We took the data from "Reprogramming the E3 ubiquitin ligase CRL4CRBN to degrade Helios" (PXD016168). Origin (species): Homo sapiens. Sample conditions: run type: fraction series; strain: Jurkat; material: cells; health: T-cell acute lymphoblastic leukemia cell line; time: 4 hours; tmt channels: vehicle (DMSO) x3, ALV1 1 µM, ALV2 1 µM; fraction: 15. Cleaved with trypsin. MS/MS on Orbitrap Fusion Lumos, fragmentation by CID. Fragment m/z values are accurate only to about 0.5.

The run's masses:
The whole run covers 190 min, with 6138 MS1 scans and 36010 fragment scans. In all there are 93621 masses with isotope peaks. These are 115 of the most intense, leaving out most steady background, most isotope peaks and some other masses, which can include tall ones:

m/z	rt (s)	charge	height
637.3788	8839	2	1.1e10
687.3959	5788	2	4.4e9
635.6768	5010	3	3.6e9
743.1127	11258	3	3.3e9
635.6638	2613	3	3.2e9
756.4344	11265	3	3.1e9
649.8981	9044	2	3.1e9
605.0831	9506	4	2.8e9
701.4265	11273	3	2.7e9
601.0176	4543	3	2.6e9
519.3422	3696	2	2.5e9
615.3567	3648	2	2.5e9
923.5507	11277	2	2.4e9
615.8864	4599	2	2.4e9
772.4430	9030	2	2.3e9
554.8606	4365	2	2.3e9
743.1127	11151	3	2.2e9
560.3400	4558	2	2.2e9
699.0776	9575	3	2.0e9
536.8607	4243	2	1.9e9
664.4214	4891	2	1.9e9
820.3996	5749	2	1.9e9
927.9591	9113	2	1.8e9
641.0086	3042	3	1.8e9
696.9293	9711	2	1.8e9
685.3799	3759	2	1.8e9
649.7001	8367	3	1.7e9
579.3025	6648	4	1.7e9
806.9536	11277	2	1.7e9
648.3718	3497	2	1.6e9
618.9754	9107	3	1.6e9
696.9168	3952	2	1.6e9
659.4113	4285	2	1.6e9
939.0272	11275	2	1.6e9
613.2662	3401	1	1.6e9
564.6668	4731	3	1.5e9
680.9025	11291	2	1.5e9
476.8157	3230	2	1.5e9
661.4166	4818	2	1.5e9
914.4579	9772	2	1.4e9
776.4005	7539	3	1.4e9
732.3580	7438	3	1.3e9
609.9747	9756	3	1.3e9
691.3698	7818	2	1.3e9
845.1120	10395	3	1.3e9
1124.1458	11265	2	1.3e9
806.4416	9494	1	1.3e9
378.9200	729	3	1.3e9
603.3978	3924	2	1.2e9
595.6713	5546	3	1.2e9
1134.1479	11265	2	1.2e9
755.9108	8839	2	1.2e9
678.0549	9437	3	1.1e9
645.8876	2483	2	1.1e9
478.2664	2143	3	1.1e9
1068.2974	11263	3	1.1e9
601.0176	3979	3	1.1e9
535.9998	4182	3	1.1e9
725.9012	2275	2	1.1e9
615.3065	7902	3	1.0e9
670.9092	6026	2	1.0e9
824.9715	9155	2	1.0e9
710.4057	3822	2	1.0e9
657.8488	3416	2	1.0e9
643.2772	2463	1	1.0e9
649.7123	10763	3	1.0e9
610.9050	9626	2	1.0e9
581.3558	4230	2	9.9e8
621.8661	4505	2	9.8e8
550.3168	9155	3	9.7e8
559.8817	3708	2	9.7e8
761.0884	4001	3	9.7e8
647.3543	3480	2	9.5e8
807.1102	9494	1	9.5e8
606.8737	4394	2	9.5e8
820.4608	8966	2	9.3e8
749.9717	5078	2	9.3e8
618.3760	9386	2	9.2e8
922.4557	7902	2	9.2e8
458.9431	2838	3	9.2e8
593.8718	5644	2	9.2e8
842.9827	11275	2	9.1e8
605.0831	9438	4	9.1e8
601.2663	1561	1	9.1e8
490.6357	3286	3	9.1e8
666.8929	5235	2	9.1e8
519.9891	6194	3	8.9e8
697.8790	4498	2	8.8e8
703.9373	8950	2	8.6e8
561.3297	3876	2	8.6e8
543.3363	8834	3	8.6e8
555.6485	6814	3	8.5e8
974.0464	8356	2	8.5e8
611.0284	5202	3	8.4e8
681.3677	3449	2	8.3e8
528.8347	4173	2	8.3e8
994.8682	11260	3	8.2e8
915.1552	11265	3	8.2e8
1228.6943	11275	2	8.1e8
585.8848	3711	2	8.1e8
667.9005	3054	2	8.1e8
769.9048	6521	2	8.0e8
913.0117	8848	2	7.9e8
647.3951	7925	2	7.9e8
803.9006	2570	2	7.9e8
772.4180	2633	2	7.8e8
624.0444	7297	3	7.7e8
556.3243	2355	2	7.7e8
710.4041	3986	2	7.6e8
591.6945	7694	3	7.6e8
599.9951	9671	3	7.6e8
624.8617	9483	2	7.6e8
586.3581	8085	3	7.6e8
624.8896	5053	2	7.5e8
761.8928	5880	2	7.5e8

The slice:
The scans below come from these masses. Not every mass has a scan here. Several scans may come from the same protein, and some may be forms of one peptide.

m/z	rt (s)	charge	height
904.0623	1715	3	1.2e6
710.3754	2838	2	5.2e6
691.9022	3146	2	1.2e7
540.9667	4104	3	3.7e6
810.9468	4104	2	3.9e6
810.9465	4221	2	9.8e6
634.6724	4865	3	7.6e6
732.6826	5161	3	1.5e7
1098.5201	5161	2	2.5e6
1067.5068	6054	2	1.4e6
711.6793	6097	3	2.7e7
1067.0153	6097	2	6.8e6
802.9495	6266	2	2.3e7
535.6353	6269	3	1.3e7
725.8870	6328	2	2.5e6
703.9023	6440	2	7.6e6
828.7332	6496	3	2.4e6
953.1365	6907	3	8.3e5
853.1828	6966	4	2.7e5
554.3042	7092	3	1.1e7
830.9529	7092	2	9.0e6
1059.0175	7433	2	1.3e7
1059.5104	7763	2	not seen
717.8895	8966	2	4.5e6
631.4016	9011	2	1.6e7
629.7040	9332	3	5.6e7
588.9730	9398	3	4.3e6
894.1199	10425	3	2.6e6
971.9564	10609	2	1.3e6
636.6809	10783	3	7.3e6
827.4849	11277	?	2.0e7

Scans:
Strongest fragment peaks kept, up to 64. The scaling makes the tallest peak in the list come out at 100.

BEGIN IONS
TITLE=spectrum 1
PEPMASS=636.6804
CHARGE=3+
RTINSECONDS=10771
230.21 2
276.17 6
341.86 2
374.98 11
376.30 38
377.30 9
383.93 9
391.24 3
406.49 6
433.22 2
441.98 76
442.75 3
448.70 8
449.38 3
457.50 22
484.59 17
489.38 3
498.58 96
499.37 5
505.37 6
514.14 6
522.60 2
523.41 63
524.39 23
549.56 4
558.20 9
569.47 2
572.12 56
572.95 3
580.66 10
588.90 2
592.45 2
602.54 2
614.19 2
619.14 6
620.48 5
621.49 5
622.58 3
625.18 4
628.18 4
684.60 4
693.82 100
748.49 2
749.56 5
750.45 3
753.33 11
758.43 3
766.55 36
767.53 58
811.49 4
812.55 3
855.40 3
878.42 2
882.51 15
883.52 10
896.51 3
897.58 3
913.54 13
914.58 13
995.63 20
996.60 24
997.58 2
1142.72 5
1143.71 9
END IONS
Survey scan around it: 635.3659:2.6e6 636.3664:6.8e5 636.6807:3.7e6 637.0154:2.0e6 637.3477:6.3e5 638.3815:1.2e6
Match: [+229.1629]-HSDLEALFQDFK[+229.1629]
Match confidence: 99%
Not ruled out: n/a
Protein: Bridge-like lipid transfer protein family member 3B (BLTP3B, A0JNW5)
Peak identities: 376.30 = y1; 523.41 = y2; 766.55 = y4; 383.93 = y4 2+; 913.54 = y5; 457.50 = y5 2+; 549.56 = y7 2+; 811.49 = b5; 882.51 = b6; 441.98 = b6 2+; 995.63 = b7; 498.58 = b7 2+; 1142.72 = b8; 572.12 = b8 2+; 693.82 = b10 2+; 620.48 = y3-H2O; 621.49 = y3-NH3; 748.49 = y4-H2O; 896.51 = y5-NH3; 489.38 = b7-H2O 2+; 377.30 = y1 isotope; 524.39 = y2 isotope; 622.58 = y3-NH3 isotope; 812.55 = b5 isotope; 883.52 = b6 isotope

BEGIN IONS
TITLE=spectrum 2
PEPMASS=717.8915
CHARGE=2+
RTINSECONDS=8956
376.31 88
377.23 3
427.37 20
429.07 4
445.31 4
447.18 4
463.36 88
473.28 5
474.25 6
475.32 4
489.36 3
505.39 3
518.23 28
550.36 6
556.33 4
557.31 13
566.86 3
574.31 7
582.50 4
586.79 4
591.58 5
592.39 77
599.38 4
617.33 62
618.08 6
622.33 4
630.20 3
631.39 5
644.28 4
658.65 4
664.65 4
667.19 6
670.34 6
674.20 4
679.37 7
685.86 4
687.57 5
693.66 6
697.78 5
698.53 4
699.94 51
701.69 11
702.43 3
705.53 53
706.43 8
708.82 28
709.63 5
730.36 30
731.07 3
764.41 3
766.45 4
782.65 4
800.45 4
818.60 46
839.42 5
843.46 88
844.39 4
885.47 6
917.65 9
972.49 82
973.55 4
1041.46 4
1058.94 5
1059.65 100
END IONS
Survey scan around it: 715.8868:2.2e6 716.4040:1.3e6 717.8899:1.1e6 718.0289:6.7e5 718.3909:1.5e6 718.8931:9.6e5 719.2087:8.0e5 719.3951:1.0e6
Match: [+42.0106]-MESGAVLLESK[+229.1629]
Match confidence: 99%
Not ruled out: n/a
Protein: GDNF-inducible zinc finger protein 1 (GZF1, Q9H116)
Peak identities: 376.31 = y1; 463.36 = y2; 592.39 = y3; 705.53 = y4; 818.60 = y5; 917.65 = y6; 447.18 = b4; 518.23 = b5; 617.33 = b6; 730.36 = b7; 843.46 = b8; 972.49 = b9; 1059.65 = b10; 445.31 = y2-H2O; 800.45 = y5-H2O; 599.38 = b6-H2O; 1041.46 = b10-H2O; 702.43 = a7; 708.82 = p-H2O 2+; 377.23 = y1 isotope; 706.43 = y4 isotope; 844.39 = b8 isotope; 973.55 = b9 isotope

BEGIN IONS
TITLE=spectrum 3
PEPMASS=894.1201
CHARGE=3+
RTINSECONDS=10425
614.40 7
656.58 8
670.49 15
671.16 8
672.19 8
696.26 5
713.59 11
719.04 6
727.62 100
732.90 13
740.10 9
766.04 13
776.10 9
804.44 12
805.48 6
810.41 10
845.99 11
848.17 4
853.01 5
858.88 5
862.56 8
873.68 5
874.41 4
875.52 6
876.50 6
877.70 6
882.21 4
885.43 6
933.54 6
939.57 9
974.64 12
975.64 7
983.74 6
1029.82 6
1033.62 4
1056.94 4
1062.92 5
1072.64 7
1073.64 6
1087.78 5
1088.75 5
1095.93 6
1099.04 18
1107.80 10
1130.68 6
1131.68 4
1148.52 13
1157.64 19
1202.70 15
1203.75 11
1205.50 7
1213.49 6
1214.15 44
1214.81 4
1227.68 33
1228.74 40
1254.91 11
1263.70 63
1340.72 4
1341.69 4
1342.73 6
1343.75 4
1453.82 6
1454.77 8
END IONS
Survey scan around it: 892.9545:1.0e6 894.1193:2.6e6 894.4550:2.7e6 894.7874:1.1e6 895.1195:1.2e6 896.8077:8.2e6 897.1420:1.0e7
Match: [+229.1629]-ISVC[+57.0215]DAVLDHNPPGC[+57.0215]TFTVLVH
Match confidence: 99%
Not ruled out: n/a
Protein: Mitotic spindle assembly checkpoint protein MAD2B (MAD2L2, Q9UI95)
Peak identities: 1033.62 = y9; 1130.68 = y10; 1227.68 = y11; 614.40 = y11 2+; 1341.69 = y12; 740.10 = y13 2+; 804.44 = b5; 875.52 = b6; 974.64 = b7; 1087.78 = b8; 1202.70 = b9; 670.49 = b10 2+; 1453.82 = b11; 727.62 = b11 2+; 776.10 = b12 2+; 853.01 = b14 2+; 983.74 = b16 2+; 1107.80 = b18 2+; 1148.52 = b19-H2O 2+ or b19-NH3 2+; 805.48 = b5 isotope; 975.64 = b7 isotope; 1131.68 = y10 isotope; 1203.75 = b9 isotope

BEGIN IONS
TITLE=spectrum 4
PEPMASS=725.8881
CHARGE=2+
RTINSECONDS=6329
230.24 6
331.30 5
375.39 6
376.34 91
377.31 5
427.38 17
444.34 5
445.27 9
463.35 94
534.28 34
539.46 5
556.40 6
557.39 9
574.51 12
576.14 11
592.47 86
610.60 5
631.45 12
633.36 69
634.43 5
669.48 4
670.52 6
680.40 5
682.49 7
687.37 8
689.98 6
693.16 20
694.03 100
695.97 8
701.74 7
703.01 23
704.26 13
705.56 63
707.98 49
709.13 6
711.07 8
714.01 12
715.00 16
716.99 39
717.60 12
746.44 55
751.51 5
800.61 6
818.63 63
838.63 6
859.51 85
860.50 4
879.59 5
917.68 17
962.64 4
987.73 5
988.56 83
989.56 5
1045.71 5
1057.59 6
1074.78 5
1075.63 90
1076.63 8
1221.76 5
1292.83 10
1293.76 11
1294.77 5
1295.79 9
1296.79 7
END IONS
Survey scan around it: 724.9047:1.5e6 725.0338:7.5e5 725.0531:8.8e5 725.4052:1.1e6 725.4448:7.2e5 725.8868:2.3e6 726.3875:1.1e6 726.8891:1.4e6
Against scan 2, this peptide measures about 15.99 Da heavier. The peaks in common include that scan's y1, y2, y3, y4, y5 and y6. Shifted by that mass: scan 2's b5 to 534.28, b6 to 633.36, b7 to 746.44, b8 to 859.51, b9 to 988.56.
Match: [+42.0106]-M[+15.9949]ESGAVLLESK[+229.1629]
Match confidence: 99%
Not ruled out: n/a
Protein: GDNF-inducible zinc finger protein 1 (GZF1, Q9H116)
Peak identities: 376.34 = y1; 463.35 = y2; 592.47 = y3; 705.56 = y4; 818.63 = y5; 917.68 = y6; 1045.71 = y8; 631.45 = y10 2+; 534.28 = b5; 633.36 = b6; 746.44 = b7; 859.51 = b8; 988.56 = b9; 1075.63 = b10; 574.51 = y3-H2O; 800.61 = y5-H2O; 445.27 = b4-H2O; 1057.59 = b10-H2O; 716.99 = p-H2O 2+; 377.31 = y1 isotope; 634.43 = b6 isotope; 860.50 = b8 isotope; 989.56 = b9 isotope; 1076.63 = b10 isotope

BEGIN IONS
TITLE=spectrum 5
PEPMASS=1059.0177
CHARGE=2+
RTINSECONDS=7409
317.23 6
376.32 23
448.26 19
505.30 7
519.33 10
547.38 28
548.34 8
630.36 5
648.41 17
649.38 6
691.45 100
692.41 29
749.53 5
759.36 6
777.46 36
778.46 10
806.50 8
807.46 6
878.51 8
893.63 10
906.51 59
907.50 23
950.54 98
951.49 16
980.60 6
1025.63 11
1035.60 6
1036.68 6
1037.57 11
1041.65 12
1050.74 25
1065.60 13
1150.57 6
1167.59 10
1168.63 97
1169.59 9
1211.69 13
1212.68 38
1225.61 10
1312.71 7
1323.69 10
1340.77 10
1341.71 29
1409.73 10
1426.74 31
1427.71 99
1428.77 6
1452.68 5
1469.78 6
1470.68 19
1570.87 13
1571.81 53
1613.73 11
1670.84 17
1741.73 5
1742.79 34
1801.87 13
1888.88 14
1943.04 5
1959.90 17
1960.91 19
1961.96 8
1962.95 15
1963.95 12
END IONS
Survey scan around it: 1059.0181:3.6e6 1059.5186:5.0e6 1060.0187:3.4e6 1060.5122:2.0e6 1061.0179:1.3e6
Match: [+229.1629]-SMVTEEFNGSDWEK[+229.1629]
Match confidence: 99%
Not ruled out: n/a
Protein: Centromere protein V (CENPV, Q7Z7K6)
Peak identities: 376.32 = y1; 505.30 = y2; 691.45 = y3; 806.50 = y4; 893.63 = y5; 950.54 = y6; 1211.69 = y8; 1340.77 = y9; 1469.78 = y10; 1570.87 = y11; 317.23 = b1; 448.26 = b2; 547.38 = b3; 648.41 = b4; 777.46 = b5; 906.51 = b6; 1167.59 = b8; 1426.74 = b11; 1741.73 = b13; 1323.69 = y9-NH3; 1452.68 = y10-NH3; 630.36 = b4-H2O; 759.36 = b5-H2O; 1035.60 = b7-H2O; 1150.57 = b8-NH3; 1409.73 = b11-NH3; 519.33 = a3; 749.53 = a5; 878.51 = a6; 548.34 = b3 isotope; 649.38 = b4 isotope; 692.41 = y3 isotope; 778.46 = b5 isotope; 907.50 = b6 isotope; 951.49 = y6 isotope

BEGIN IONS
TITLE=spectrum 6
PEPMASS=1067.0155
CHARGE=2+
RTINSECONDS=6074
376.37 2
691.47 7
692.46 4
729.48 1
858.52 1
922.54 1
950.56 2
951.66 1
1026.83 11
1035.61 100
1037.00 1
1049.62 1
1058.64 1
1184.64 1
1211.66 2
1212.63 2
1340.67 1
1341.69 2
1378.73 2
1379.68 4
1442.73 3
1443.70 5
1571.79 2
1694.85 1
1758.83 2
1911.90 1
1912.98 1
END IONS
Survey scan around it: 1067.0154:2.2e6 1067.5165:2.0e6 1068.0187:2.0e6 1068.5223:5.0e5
Relative to scan 5, this peptide measures about 16.00 Da heavier. Recurring here: scan 5's y1, y3 and y6. Moved by the same mass: scan 5's b6 to 922.54, b11 to 1442.73.
Match: [+229.1629]-SM[+15.9949]VTEEFNGSDWEK[+229.1629]
Match confidence: 90%
Not ruled out: n/a
Protein: Centromere protein V (CENPV, Q7Z7K6)
Peak identities: 376.37 = y1; 691.47 = y3; 950.56 = y6; 922.54 = b6; 1442.73 = b11; 1212.63 = a9; 692.46 = y3 isotope; 951.66 = y6 isotope

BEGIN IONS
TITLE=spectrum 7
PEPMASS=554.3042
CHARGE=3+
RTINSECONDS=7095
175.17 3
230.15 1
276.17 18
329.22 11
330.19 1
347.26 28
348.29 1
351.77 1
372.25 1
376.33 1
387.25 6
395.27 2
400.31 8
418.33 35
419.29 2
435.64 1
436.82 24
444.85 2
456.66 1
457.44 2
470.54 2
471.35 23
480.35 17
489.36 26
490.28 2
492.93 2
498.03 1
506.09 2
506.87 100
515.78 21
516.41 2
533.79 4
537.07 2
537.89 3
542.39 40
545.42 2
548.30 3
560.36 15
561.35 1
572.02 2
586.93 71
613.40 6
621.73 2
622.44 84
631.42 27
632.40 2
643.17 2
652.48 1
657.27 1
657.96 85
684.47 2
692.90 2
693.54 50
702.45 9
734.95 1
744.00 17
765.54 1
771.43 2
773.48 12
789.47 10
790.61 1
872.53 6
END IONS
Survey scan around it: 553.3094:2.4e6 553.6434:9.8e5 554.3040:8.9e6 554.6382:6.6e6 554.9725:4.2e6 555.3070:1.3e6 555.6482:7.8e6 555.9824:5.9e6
Match: [+229.1629]-WGSAAAVSAAAAAATR
Match confidence: 99%
Not ruled out: n/a
Protein: Carnosine N-methyltransferase (CARNMT1, Q8N4J0)
Peak identities: 175.17 = y1; 276.17 = y2; 347.26 = y3; 418.33 = y4; 489.36 = y5; 789.47 = y9; 773.48 = b6; 872.53 = b7; 586.93 = b11 2+; 622.44 = b12 2+; 657.96 = b13 2+; 693.54 = b14 2+; 744.00 = b15 2+; 329.22 = y3-H2O; 400.31 = y4-H2O; 480.35 = y11 2+ or b8 2+; 506.87 = b9-H2O 2+ or y12-H2O 2+; 515.78 = y12 2+ or b9 2+; 560.36 = y6 or b3; 631.42 = y7 or b4; 702.45 = y8 or b5; 419.29 = y4 isotope; 490.28 = y5 isotope; 790.61 = y9 isotope

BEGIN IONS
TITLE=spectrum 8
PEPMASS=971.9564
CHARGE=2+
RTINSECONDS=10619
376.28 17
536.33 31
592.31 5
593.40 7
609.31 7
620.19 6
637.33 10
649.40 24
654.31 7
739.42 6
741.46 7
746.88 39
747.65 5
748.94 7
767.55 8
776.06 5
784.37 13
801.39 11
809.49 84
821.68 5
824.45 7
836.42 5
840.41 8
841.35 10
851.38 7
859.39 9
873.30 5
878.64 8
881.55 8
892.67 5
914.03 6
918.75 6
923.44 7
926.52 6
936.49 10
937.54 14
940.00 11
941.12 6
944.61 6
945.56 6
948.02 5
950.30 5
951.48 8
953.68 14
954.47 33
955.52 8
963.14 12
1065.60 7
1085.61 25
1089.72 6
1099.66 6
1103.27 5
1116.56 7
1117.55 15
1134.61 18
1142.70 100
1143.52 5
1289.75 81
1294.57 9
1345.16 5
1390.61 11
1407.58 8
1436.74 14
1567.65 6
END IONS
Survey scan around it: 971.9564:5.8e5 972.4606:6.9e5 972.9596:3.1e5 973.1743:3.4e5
Match: YNDNFFGLYC[+57.0215]IC[+57.0215]K[+229.1629]
Match confidence: 99%
Not ruled out: n/a
Protein: Putative E3 ubiquitin-protein ligase UBR7 (UBR7, Q8N806)
Peak identities: 376.28 = y1; 536.33 = y2; 649.40 = y3; 809.49 = y4; 1085.61 = y6; 1142.70 = y7; 1289.75 = y8; 1436.74 = y9; 776.06 = y10 2+; 654.31 = b5; 801.39 = b6; 1134.61 = b9; 1294.57 = b10; 1407.58 = b11; 1567.65 = b12; 824.45 = y11-H2O 2+; 637.33 = b5-NH3; 784.37 = b6-NH3; 840.41 = b7-H2O; 841.35 = b7-NH3; 1116.56 = b9-H2O; 1117.55 = b9-NH3; 1390.61 = b11-NH3; 954.47 = y5-H2O or b8-NH3; 963.14 = p-H2O 2+; 1143.52 = y7 isotope

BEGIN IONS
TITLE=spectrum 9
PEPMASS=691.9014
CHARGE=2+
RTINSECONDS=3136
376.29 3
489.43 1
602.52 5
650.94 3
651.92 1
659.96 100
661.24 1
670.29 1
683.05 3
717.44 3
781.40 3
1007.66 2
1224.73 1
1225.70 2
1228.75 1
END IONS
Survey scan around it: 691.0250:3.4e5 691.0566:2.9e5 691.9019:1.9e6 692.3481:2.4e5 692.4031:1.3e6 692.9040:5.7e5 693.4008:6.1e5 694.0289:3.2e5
Match: [+229.1629]-TM[+15.9949]TSDILK[+229.1629]
Match confidence: 90%
Not ruled out: n/a
Protein: Mitotic spindle assembly checkpoint protein MAD2B (MAD2L2, Q9UI95)
Peak identities: 376.29 = y1; 489.43 = y2; 602.52 = y3; 717.44 = y4; 781.40 = b5; 1007.66 = b7; 683.05 = p-H2O 2+

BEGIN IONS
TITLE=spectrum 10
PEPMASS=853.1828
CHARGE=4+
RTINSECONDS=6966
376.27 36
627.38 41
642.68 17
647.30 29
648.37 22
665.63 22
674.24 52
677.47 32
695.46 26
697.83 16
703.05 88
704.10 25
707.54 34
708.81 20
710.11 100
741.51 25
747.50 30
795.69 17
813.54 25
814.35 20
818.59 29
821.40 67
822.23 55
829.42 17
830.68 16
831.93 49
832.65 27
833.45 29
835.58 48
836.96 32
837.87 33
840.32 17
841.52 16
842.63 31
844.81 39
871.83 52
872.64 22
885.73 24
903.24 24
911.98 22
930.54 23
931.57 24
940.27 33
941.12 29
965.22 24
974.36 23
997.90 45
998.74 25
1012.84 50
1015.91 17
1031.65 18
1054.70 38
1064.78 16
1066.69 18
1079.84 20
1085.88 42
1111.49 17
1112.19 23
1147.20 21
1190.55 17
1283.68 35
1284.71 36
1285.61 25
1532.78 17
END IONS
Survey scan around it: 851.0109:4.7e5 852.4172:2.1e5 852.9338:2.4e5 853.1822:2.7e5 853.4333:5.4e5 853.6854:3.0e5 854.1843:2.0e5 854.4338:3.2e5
Match: [+229.1629]-ENSSPSVTSANLDHTK[+229.1629]PC[+57.0215]WYWDK[+229.1629]
Match confidence: 99%
Not ruled out: n/a
Protein: Cyclin-K (CCNK, O75909)
Peak identities: 376.27 = y1; 677.47 = y3; 840.32 = y4; 1283.68 = y7; 871.83 = y9 2+; 940.27 = y10 2+; 997.90 = y11 2+; 665.63 = y11 3+; 703.05 = y12 3+; 1111.49 = y13 2+; 1190.55 = y15 2+; 647.30 = b4; 930.54 = b7; 1031.65 = b8; 708.81 = b12 2+; 885.73 = b15 2+; 710.11 = b16 3+; 795.69 = b18 3+; 911.98 = b20 3+; 813.54 = b6-H2O

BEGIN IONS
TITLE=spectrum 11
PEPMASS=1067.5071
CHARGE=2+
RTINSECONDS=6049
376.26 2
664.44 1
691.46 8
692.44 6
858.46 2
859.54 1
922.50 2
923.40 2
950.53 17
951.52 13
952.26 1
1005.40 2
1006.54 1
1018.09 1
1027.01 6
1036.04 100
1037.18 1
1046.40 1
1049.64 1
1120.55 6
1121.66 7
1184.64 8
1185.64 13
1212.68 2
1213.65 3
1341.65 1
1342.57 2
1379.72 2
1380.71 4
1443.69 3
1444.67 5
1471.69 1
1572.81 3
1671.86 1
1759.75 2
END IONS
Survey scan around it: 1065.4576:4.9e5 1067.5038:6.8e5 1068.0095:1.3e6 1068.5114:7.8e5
Against scan 6, this peptide measures about 0.98 Da heavier. The peaks in common include scan 6's b6, y1, y3 and y6.
Match: [+229.1629]-SM[+15.9949]VTEEFN[+0.9840]GSDWEK[+229.1629]
Match confidence: 85%
Not ruled out: none of these (15%)
Protein: Centromere protein V (CENPV, Q7Z7K6)
Peak identities: 376.26 = y1; 691.46 = y3; 950.53 = y6; 664.44 = b4; 922.50 = b6; 1184.64 = b8; 1443.69 = b11; 1213.65 = a9; 923.40 = b6 isotope

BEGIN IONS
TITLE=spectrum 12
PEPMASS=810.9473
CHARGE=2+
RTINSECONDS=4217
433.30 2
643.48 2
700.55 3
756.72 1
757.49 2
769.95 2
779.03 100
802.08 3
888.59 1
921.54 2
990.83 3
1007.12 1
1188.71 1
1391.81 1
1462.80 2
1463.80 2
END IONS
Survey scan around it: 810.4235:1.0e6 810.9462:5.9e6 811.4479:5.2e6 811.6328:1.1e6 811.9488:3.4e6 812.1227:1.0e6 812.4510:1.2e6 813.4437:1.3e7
Match: [+229.1629]-PASTM[+15.9949]GMGPLGK[+229.1629]
Match confidence: 80%
Not ruled out: [+229.1629]-PASTMGM[+15.9949]GPLGK[+229.1629] (5%)
These differ only in where the modification sits.
Protein: Treacle protein (TCOF1, Q13428)
Peak identities, taking the likeliest candidate: 433.30 = y2; 643.48 = y4; 700.55 = y5; 921.54 = b7; 1188.71 = b10; 802.08 = p-H2O 2+

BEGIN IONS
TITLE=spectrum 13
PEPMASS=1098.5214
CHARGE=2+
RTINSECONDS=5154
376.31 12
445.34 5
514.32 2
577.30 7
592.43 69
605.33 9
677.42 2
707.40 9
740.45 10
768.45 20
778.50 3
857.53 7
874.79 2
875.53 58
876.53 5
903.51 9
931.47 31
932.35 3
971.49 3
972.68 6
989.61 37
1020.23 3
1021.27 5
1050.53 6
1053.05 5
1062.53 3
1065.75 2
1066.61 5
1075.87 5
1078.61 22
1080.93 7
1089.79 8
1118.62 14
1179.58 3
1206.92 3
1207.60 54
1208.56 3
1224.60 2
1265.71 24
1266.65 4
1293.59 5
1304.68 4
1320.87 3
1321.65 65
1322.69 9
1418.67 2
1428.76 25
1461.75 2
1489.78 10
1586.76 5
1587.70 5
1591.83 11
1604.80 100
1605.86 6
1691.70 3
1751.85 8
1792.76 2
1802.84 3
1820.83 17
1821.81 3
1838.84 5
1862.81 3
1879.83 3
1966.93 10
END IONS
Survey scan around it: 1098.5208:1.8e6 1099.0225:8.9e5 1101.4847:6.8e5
Match: [+229.1629]-SQC[+57.0215]YYFENPADSEK[+229.1629]
Match confidence: 99%
Not ruled out: n/a
Protein: Pantothenate kinase 2, mitochondrial (PANK2, Q9BZ23)
Peak identities: 376.31 = y1; 592.43 = y3; 707.40 = y4; 778.50 = y5; 875.53 = y6; 989.61 = y7; 1118.62 = y8; 1265.71 = y9; 1428.76 = y10; 1591.83 = y11; 1751.85 = y12; 1879.83 = y13; 445.34 = b2; 605.33 = b3; 768.45 = b4; 931.47 = b5; 1078.61 = b6; 1207.60 = b7; 1321.65 = b8; 1418.67 = b9; 1489.78 = b10; 1604.80 = b11; 1691.70 = b12; 1820.83 = b13; 857.53 = y6-H2O; 971.49 = y7-H2O; 972.68 = y7-NH3; 1862.81 = y13-NH3; 1304.68 = b8-NH3; 1586.76 = b11-H2O; 1802.84 = b13-H2O; 577.30 = a3; 740.45 = a4; 903.51 = a5; 1050.53 = a6; 1179.58 = a7; 1293.59 = a8; 1461.75 = a10; 1792.76 = a13; 1089.79 = p-H2O 2+; 932.35 = b5 isotope; 1208.56 = b7 isotope; 1266.65 = y9 isotope; 1322.69 = b8 isotope; 1605.86 = b11 isotope; 1821.81 = b13 isotope

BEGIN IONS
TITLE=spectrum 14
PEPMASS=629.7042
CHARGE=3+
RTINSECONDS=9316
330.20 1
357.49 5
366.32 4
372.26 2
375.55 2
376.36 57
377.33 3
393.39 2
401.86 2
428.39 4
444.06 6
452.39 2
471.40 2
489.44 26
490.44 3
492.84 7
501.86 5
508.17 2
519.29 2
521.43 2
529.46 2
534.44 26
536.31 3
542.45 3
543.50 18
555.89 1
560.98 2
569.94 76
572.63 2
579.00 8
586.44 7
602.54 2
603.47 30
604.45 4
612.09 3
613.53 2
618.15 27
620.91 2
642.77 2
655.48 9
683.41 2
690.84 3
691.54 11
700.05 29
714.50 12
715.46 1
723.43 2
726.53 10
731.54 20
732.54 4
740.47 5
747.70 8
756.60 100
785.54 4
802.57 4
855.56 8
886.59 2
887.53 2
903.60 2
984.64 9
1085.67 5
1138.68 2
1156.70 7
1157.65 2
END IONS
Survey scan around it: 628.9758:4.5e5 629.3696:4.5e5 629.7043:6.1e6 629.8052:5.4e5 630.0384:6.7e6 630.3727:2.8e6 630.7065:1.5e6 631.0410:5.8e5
Match: [+229.1629]-IQALAEETAQNLK[+229.1629]
Match confidence: 99%
Not ruled out: n/a
Protein: Exocyst complex component 8 (EXOC8, Q8IYI6)
Peak identities: 376.36 = y1; 489.44 = y2; 603.47 = y3; 731.54 = y4; 366.32 = y4 2+; 802.57 = y5; 401.86 = y5 2+; 903.60 = y6; 452.39 = y6 2+; 542.45 = b3; 655.48 = b4; 726.53 = b5; 855.56 = b6; 428.39 = b6 2+; 984.64 = b7; 492.84 = b7 2+; 1085.67 = b8; 543.50 = b8 2+; 1156.70 = b9; 579.00 = b9 2+; 756.60 = b12 2+; 586.44 = y3-NH3; 714.50 = y4-NH3; 785.54 = y5-NH3; 534.44 = b8-H2O 2+; 569.94 = b9-H2O 2+; 700.05 = b11 2+ or y11-H2O 2+; 377.33 = y1 isotope; 490.44 = y2 isotope; 604.45 = y3 isotope; 715.46 = y4-NH3 isotope; 732.54 = y4 isotope; 1157.65 = b9 isotope

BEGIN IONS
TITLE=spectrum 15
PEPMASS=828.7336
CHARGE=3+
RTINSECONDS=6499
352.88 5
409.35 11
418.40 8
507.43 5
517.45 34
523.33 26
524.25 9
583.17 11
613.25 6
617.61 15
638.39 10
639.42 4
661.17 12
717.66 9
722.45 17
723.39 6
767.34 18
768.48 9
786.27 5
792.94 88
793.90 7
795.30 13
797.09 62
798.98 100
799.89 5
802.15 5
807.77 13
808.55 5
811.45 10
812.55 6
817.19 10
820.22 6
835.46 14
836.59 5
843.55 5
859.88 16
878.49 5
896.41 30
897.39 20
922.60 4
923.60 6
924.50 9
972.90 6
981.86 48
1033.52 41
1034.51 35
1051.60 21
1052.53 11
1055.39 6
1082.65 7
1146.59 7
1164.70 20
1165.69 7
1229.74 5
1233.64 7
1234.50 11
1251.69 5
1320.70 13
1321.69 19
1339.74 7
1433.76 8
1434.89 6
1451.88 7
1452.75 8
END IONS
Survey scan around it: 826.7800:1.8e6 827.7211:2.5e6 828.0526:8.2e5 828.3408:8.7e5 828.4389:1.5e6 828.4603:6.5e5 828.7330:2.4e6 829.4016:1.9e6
Match: [+229.1629]-YNNTISELSSLHEEDSNFR
Match confidence: 99%
Not ruled out: n/a
Protein: Immunoglobulin-like domain-containing receptor 2 (ILDR2, Q71H61)
Peak identities: 523.33 = y4; 638.39 = y5; 767.34 = y6; 896.41 = y7; 1033.52 = y8; 517.45 = y8 2+; 1233.64 = y10; 1320.70 = y11; 1433.76 = y12; 507.43 = b2; 722.45 = b4; 835.46 = b5; 922.60 = b6; 1051.60 = b7; 1164.70 = b8; 1251.69 = b9; 1451.88 = b11; 795.30 = b12 2+; 859.88 = b13 2+; 981.86 = b15 2+; 878.49 = y7-H2O; 923.60 = y16-H2O 2+; 1321.69 = b10-NH3; 617.61 = y10 2+ or b9-H2O 2+; 661.17 = y11 2+ or b10-H2O 2+; 717.66 = y12 2+ or b11-H2O 2+; 524.25 = y4 isotope; 639.42 = y5 isotope; 723.39 = b4 isotope; 768.48 = y6 isotope; 836.59 = b5 isotope; 897.39 = y7 isotope; 1034.51 = y8 isotope; 1052.53 = b7 isotope; 1165.69 = b8 isotope; 1434.89 = y12 isotope

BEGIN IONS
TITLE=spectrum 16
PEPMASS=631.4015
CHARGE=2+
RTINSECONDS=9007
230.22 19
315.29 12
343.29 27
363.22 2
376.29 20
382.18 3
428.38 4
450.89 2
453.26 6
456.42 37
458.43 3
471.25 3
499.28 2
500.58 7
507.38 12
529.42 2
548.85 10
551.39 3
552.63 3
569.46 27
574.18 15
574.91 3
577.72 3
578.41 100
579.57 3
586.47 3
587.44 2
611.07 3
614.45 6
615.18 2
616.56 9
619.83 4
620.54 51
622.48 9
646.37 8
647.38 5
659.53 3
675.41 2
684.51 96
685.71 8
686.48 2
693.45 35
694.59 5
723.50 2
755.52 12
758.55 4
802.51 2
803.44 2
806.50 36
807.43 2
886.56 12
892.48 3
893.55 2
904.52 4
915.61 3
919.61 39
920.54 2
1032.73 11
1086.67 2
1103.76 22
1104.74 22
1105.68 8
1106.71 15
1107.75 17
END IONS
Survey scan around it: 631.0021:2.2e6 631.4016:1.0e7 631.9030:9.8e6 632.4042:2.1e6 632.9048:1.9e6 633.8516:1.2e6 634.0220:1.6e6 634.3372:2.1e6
Match: [+229.1629]-LLLDAMK[+229.1629]
Match confidence: 99%
Not ruled out: n/a
Protein: Mitochondrial inner membrane protease ATP23 homolog (ATP23, Q9Y6H3)
Peak identities: 376.29 = y1; 507.38 = y2; 578.41 = y3; 693.45 = y4; 806.50 = y5; 919.61 = y6; 343.29 = b1; 456.42 = b2; 569.46 = b3; 684.51 = b4; 755.52 = b5; 886.56 = b6; 675.41 = y4-H2O; 551.39 = b3-H2O; 315.29 = a1; 428.38 = a2; 622.48 = p-H2O 2+; 579.57 = y3 isotope; 694.59 = y4 isotope; 807.43 = y5 isotope; 920.54 = y6 isotope

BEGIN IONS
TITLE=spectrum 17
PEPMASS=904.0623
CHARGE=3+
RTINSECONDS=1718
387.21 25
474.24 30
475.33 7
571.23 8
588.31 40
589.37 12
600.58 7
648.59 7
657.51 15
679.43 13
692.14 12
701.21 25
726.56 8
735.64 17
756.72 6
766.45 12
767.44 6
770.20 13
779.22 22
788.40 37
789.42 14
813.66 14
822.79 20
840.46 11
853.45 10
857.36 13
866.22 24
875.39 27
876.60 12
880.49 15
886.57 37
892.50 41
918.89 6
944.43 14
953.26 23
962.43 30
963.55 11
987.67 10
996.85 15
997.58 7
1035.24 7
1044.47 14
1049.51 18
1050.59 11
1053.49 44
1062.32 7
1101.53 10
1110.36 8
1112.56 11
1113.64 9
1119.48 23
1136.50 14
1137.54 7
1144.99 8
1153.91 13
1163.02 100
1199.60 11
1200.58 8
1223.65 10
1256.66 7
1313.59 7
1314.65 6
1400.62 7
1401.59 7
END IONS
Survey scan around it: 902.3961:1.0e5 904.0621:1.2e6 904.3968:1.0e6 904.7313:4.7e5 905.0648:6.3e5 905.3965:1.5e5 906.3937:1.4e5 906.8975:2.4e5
Match: [+229.1629]-AFC[+57.0215]ASSGSDSGGSSSSSSSSINSPDR
Match confidence: 99%
Not ruled out: n/a
Protein: Isoform 2 of Protein VCF1 (VCF1, Q969W3-2)
Peak identities: 387.21 = y3; 474.24 = y4; 588.31 = y5; 788.40 = y7; 875.39 = y8; 962.43 = y9; 1049.51 = y10; 1136.50 = y11; 1223.65 = y12; 679.43 = b4; 766.45 = b5; 853.45 = b6; 997.58 = b8; 1112.56 = b9; 1199.60 = b10; 1256.66 = b11; 1313.59 = b12; 1400.62 = b13; 571.23 = y5-NH3; 944.43 = y9-H2O; 701.21 = b13 2+ or y6; 857.36 = y18 2+ or y8-H2O; 475.33 = y4 isotope; 589.37 = y5 isotope; 767.44 = b5 isotope; 789.42 = y7 isotope; 963.55 = y9 isotope; 1050.59 = y10 isotope; 1113.64 = b9 isotope; 1137.54 = y11 isotope; 1200.58 = b10 isotope; 1314.65 = b12 isotope; 1401.59 = b13 isotope

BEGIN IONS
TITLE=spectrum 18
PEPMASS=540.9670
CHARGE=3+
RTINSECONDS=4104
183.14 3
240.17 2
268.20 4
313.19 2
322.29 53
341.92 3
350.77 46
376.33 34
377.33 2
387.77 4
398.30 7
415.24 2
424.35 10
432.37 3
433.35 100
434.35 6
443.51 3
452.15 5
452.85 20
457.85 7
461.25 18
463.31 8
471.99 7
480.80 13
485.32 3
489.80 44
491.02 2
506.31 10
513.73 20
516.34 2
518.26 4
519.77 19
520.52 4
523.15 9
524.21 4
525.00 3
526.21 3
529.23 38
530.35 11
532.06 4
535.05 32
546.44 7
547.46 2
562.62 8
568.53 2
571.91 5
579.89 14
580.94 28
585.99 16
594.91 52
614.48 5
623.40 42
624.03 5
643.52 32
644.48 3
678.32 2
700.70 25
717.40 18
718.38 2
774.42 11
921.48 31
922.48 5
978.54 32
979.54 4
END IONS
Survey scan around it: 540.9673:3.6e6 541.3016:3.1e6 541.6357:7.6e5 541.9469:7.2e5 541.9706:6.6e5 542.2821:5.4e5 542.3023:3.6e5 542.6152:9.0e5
Match: [+229.1629]-PASTMGM[+15.9949]GPLGK[+229.1629]
Match confidence: 99%
Not ruled out: n/a
Protein: Treacle protein (TCOF1, Q13428)
Peak identities: 376.33 = y1; 433.35 = y2; 546.44 = y3; 643.52 = y4; 322.29 = y4 2+; 350.77 = y5 2+; 424.35 = y6 2+; 452.85 = y7 2+; 518.26 = y8 2+; 398.30 = b2; 485.32 = b3; 717.40 = b5; 774.42 = b6; 387.77 = b6 2+; 921.48 = b7; 461.25 = b7 2+; 978.54 = b8; 489.80 = b8 2+; 594.91 = b10 2+; 623.40 = b11 2+; 480.80 = b8-H2O 2+; 529.23 = b9-H2O 2+; 585.99 = b10-H2O 2+; 535.05 = p-H2O 3+; 377.33 = y1 isotope; 434.35 = y2 isotope; 547.46 = y3 isotope; 644.48 = y4 isotope; 718.38 = b5 isotope; 922.48 = b7 isotope; 979.54 = b8 isotope

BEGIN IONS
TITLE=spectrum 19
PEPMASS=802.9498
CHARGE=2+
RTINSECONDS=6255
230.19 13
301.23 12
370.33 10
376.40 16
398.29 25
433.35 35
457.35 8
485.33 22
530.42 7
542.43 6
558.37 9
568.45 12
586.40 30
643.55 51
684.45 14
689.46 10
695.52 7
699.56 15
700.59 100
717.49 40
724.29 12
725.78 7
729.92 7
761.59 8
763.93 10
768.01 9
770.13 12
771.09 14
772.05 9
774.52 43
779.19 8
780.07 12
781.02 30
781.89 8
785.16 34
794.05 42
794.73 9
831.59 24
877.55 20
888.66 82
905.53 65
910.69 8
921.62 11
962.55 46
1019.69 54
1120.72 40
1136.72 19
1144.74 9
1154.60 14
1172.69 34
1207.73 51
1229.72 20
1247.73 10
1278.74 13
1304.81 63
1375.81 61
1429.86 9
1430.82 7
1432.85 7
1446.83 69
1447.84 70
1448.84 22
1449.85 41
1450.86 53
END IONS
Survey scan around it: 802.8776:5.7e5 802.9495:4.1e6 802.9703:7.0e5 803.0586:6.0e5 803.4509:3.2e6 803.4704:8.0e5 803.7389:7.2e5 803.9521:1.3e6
Relative to scan 18, this peptide measures about 15.99 Da lighter. Recurring here: that scan's b2, b3, b5, b6, y1, y2 and y4. Shifted by that mass: scan 18's b7 to 905.53, b8 to 962.55.
Match: [+229.1629]-PASTMGMGPLGK[+229.1629]
Match confidence: 99%
Not ruled out: n/a
Protein: Treacle protein (TCOF1, Q13428)
Peak identities: 376.40 = y1; 433.35 = y2; 643.55 = y4; 700.59 = y5; 831.59 = y6; 888.66 = y7; 1019.69 = y8; 1120.72 = y9; 1207.73 = y10; 1278.74 = y11; 398.29 = b2; 485.33 = b3; 586.40 = b4; 717.49 = b5; 774.52 = b6; 905.53 = b7; 962.55 = b8; 1172.69 = b10; 1229.72 = b11; 568.45 = b4-H2O; 699.56 = b5-H2O; 1154.60 = b10-H2O; 370.33 = a2; 457.35 = a3; 558.37 = a4; 689.46 = a5; 877.55 = a7; 794.05 = p-H2O 2+

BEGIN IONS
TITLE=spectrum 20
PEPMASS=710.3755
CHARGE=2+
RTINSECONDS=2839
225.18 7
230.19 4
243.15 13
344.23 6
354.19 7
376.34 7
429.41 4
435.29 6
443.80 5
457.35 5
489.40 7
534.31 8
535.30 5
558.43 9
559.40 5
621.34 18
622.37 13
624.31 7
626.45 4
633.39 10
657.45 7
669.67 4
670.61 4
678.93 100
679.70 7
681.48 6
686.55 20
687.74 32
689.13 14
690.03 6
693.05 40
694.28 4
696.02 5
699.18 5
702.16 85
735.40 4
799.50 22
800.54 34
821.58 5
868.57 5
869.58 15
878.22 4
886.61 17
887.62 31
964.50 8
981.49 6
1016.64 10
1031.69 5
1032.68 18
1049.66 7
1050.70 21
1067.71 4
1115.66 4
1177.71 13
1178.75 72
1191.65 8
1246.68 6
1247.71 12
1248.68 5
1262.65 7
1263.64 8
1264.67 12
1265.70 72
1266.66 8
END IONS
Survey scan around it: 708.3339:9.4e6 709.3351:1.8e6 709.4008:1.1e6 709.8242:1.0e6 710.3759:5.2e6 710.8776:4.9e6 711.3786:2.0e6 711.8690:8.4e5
Match: [+229.1629]-NITQLSYQSH
Match confidence: 99%
Not ruled out: n/a
Protein: Type II inositol 1,4,5-trisphosphate 5-phosphatase (INPP5B, P32019)
Peak identities: 243.15 = y2; 534.31 = y4; 621.34 = y5; 344.23 = b1; 457.35 = b2; 558.43 = b3; 686.55 = b4; 799.50 = b5; 886.61 = b6; 1049.66 = b7; 1177.71 = b8; 1264.67 = b9; 225.18 = y2-H2O; 354.19 = y3-NH3; 868.57 = b6-H2O; 869.58 = b6-NH3; 1031.69 = b7-H2O; 1032.68 = b7-NH3; 1246.68 = b9-H2O; 1247.71 = b9-NH3; 429.41 = a2; 1248.68 = b9-NH3 isotope

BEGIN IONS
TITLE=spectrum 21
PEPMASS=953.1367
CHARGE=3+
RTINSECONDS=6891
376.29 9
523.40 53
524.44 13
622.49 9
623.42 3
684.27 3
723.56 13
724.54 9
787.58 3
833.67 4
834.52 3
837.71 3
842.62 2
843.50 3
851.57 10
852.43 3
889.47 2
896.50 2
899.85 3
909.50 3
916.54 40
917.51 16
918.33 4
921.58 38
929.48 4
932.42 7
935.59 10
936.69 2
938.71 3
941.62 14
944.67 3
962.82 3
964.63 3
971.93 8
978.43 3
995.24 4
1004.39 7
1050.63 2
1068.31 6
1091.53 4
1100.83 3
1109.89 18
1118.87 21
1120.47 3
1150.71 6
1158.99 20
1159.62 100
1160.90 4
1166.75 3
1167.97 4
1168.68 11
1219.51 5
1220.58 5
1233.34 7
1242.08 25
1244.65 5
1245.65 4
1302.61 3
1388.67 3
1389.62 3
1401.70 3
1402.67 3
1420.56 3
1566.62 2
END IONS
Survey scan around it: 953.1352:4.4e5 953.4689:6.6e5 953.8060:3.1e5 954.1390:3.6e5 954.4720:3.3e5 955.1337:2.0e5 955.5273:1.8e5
Match: [+229.1629]-VEQNSEPC[+57.0215]AGSSSESDLQTVFK[+229.1629]
Match confidence: 99%
Not ruled out: n/a
Protein: Putative E3 ubiquitin-protein ligase UBR7 (UBR7, Q8N806)
Peak identities: 376.29 = y1; 523.40 = y2; 622.49 = y3; 723.56 = y4; 851.57 = y5; 964.63 = y6; 1166.75 = y8; 787.58 = b5; 916.54 = b6; 1244.65 = b9; 1388.67 = b11; 1118.87 = b19 2+; 1109.89 = b19-H2O 2+; 1158.99 = b20-H2O 2+; 524.44 = y2 isotope; 623.42 = y3 isotope; 852.43 = y5 isotope; 917.51 = b6 isotope; 1245.65 = b9 isotope; 1389.62 = b11 isotope

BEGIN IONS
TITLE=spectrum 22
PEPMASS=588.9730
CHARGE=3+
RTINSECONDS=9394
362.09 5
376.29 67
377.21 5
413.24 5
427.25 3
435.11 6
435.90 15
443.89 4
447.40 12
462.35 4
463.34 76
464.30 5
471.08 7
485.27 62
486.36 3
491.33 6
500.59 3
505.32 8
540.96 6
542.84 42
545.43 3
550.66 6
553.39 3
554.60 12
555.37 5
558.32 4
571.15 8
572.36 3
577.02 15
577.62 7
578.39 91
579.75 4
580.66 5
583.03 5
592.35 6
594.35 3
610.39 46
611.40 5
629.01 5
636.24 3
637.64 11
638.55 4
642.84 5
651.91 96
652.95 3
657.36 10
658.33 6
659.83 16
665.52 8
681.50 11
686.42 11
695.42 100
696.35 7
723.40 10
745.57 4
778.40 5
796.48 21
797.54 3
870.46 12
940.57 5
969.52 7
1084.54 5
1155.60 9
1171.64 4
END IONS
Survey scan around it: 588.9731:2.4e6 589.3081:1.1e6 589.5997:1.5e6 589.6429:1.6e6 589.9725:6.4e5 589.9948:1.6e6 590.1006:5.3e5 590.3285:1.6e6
Match: [+229.1629]-SAMGM[+15.9949]FVDAFSK[+229.1629]
Match confidence: 65%
Not ruled out: [+229.1629]-SAM[+15.9949]GMFVDAFSK[+229.1629] (35%)
These differ only in where the modification sits.
Protein: Exocyst complex component 8 (EXOC8, Q8IYI6)
Peak identities, taking the likeliest candidate: 376.29 = y1; 463.34 = y2; 610.39 = y3; 681.50 = y4; 796.48 = y5; 723.40 = b5; 870.46 = b6; 435.90 = b6 2+; 969.52 = b7; 485.27 = b7 2+; 1084.54 = b8; 542.84 = b8 2+; 1155.60 = b9; 578.39 = b9 2+; 651.91 = b10 2+; 695.42 = b11 2+; 1171.64 = y8-H2O; 558.32 = b4-H2O; 686.42 = b11-H2O 2+; 491.33 = a3; 377.21 = y1 isotope; 464.30 = y2 isotope; 611.40 = y3 isotope; 797.54 = y5 isotope

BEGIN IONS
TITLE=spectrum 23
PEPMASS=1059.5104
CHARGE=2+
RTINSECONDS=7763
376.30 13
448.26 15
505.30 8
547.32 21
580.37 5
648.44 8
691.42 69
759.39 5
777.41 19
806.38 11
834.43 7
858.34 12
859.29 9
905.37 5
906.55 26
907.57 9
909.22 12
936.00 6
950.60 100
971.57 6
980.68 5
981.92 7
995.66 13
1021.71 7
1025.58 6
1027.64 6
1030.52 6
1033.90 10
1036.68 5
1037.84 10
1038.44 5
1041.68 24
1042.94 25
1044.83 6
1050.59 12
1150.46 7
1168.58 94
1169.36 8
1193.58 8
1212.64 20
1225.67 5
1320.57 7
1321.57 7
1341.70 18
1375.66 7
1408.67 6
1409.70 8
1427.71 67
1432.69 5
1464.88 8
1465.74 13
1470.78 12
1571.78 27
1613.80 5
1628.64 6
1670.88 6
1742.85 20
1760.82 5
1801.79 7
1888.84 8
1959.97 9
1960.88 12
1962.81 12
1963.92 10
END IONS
Against scan 5, this peptide measures about 0.99 Da heavier. Shared peaks include scan 5's b4, b5, b6, y1, y2, y3, y4 and y6.
Match: [+229.1629]-SMVTEEFN[+0.9840]GSDWEK[+229.1629]
Match confidence: 99%
Not ruled out: n/a
Protein: Centromere protein V (CENPV, Q7Z7K6)
Peak identities: 376.30 = y1; 505.30 = y2; 691.42 = y3; 806.38 = y4; 950.60 = y6; 1212.64 = y8; 1341.70 = y9; 1470.78 = y10; 1571.78 = y11; 1670.88 = y12; 1801.79 = y13; 448.26 = b2; 547.32 = b3; 648.44 = b4; 777.41 = b5; 906.55 = b6; 1168.58 = b8; 1225.67 = b9; 1427.71 = b11; 1613.80 = b12; 1742.85 = b13; 759.39 = b5-H2O; 1150.46 = b8-H2O; 1409.70 = b11-H2O; 1025.58 = a7; 1050.59 = p-H2O 2+; 907.57 = b6 isotope

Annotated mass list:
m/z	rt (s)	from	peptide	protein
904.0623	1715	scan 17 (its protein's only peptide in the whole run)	[+229.1629]-AFC[+57.0215]ASSGSDSGGSSSSSSSSINSPDR	VCF1 (rests on one peptide)
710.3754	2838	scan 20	[+229.1629]-NITQLSYQSH	INPP5B
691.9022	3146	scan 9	[+229.1629]-TM[+15.9949]TSDILK[+229.1629]	MAD2L2
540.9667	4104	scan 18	[+229.1629]-PASTMGM[+15.9949]GPLGK[+229.1629]	TCOF1
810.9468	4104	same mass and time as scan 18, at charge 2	[+229.1629]-PASTMGM[+15.9949]GPLGK[+229.1629]	TCOF1
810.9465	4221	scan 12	[+229.1629]-PASTM[+15.9949]GMGPLGK[+229.1629] (site uncertain)	TCOF1
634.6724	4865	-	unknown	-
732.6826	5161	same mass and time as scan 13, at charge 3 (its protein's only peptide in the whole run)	[+229.1629]-SQC[+57.0215]YYFENPADSEK[+229.1629]	PANK2 (rests on one peptide)
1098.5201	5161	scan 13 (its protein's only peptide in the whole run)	[+229.1629]-SQC[+57.0215]YYFENPADSEK[+229.1629]	PANK2 (rests on one peptide)
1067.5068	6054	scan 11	[+229.1629]-SM[+15.9949]VTEEFN[+0.9840]GSDWEK[+229.1629]	CENPV
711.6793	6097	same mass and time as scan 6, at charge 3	[+229.1629]-SM[+15.9949]VTEEFNGSDWEK[+229.1629]	CENPV
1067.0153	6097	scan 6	[+229.1629]-SM[+15.9949]VTEEFNGSDWEK[+229.1629]	CENPV
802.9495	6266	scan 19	[+229.1629]-PASTMGMGPLGK[+229.1629]	TCOF1
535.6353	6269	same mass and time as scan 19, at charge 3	[+229.1629]-PASTMGMGPLGK[+229.1629]	TCOF1
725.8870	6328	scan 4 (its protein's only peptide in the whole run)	[+42.0106]-M[+15.9949]ESGAVLLESK[+229.1629]	GZF1 (rests on one peptide)
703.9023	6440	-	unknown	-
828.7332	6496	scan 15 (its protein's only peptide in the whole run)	[+229.1629]-YNNTISELSSLHEEDSNFR	ILDR2 (rests on one peptide)
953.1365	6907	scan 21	[+229.1629]-VEQNSEPC[+57.0215]AGSSSESDLQTVFK[+229.1629]	UBR7
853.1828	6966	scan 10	[+229.1629]-ENSSPSVTSANLDHTK[+229.1629]PC[+57.0215]WYWDK[+229.1629]	CCNK
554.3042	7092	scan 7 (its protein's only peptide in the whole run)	[+229.1629]-WGSAAAVSAAAAAATR	CARNMT1 (rests on one peptide)
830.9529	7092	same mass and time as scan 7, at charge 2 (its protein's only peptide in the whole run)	[+229.1629]-WGSAAAVSAAAAAATR	CARNMT1 (rests on one peptide)
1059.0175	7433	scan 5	[+229.1629]-SMVTEEFNGSDWEK[+229.1629]	CENPV
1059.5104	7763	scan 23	[+229.1629]-SMVTEEFN[+0.9840]GSDWEK[+229.1629]	CENPV
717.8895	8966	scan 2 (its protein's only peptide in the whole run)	[+42.0106]-MESGAVLLESK[+229.1629]	GZF1 (rests on one peptide)
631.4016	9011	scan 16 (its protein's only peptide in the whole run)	[+229.1629]-LLLDAMK[+229.1629]	ATP23 (rests on one peptide)
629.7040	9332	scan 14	[+229.1629]-IQALAEETAQNLK[+229.1629]	EXOC8
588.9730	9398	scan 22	[+229.1629]-SAMGM[+15.9949]FVDAFSK[+229.1629] (site uncertain)	EXOC8
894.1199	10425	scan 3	[+229.1629]-ISVC[+57.0215]DAVLDHNPPGC[+57.0215]TFTVLVH	MAD2L2
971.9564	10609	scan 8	YNDNFFGLYC[+57.0215]IC[+57.0215]K[+229.1629]	UBR7
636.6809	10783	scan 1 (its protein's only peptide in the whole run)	[+229.1629]-HSDLEALFQDFK[+229.1629]	BLTP3B (rests on one peptide)
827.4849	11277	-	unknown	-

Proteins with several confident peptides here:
- Scans 3 and 9: 2 peptides of Mitotic spindle assembly checkpoint protein MAD2B (MAD2L2, Q9UI95). These scans cover residues 130-151 and 191-198 of its 211 residues.
- Scans 8 and 21: 2 peptides of Putative E3 ubiquitin-protein ligase UBR7 (UBR7, Q8N806). These scans cover residues 126-138 and 253-274 of its 425 residues.
- Scans 14 and 22: 2 peptides of Exocyst complex component 8 (EXOC8, Q8IYI6). These scans cover residues 48-60 and 495-506 of its 725 residues.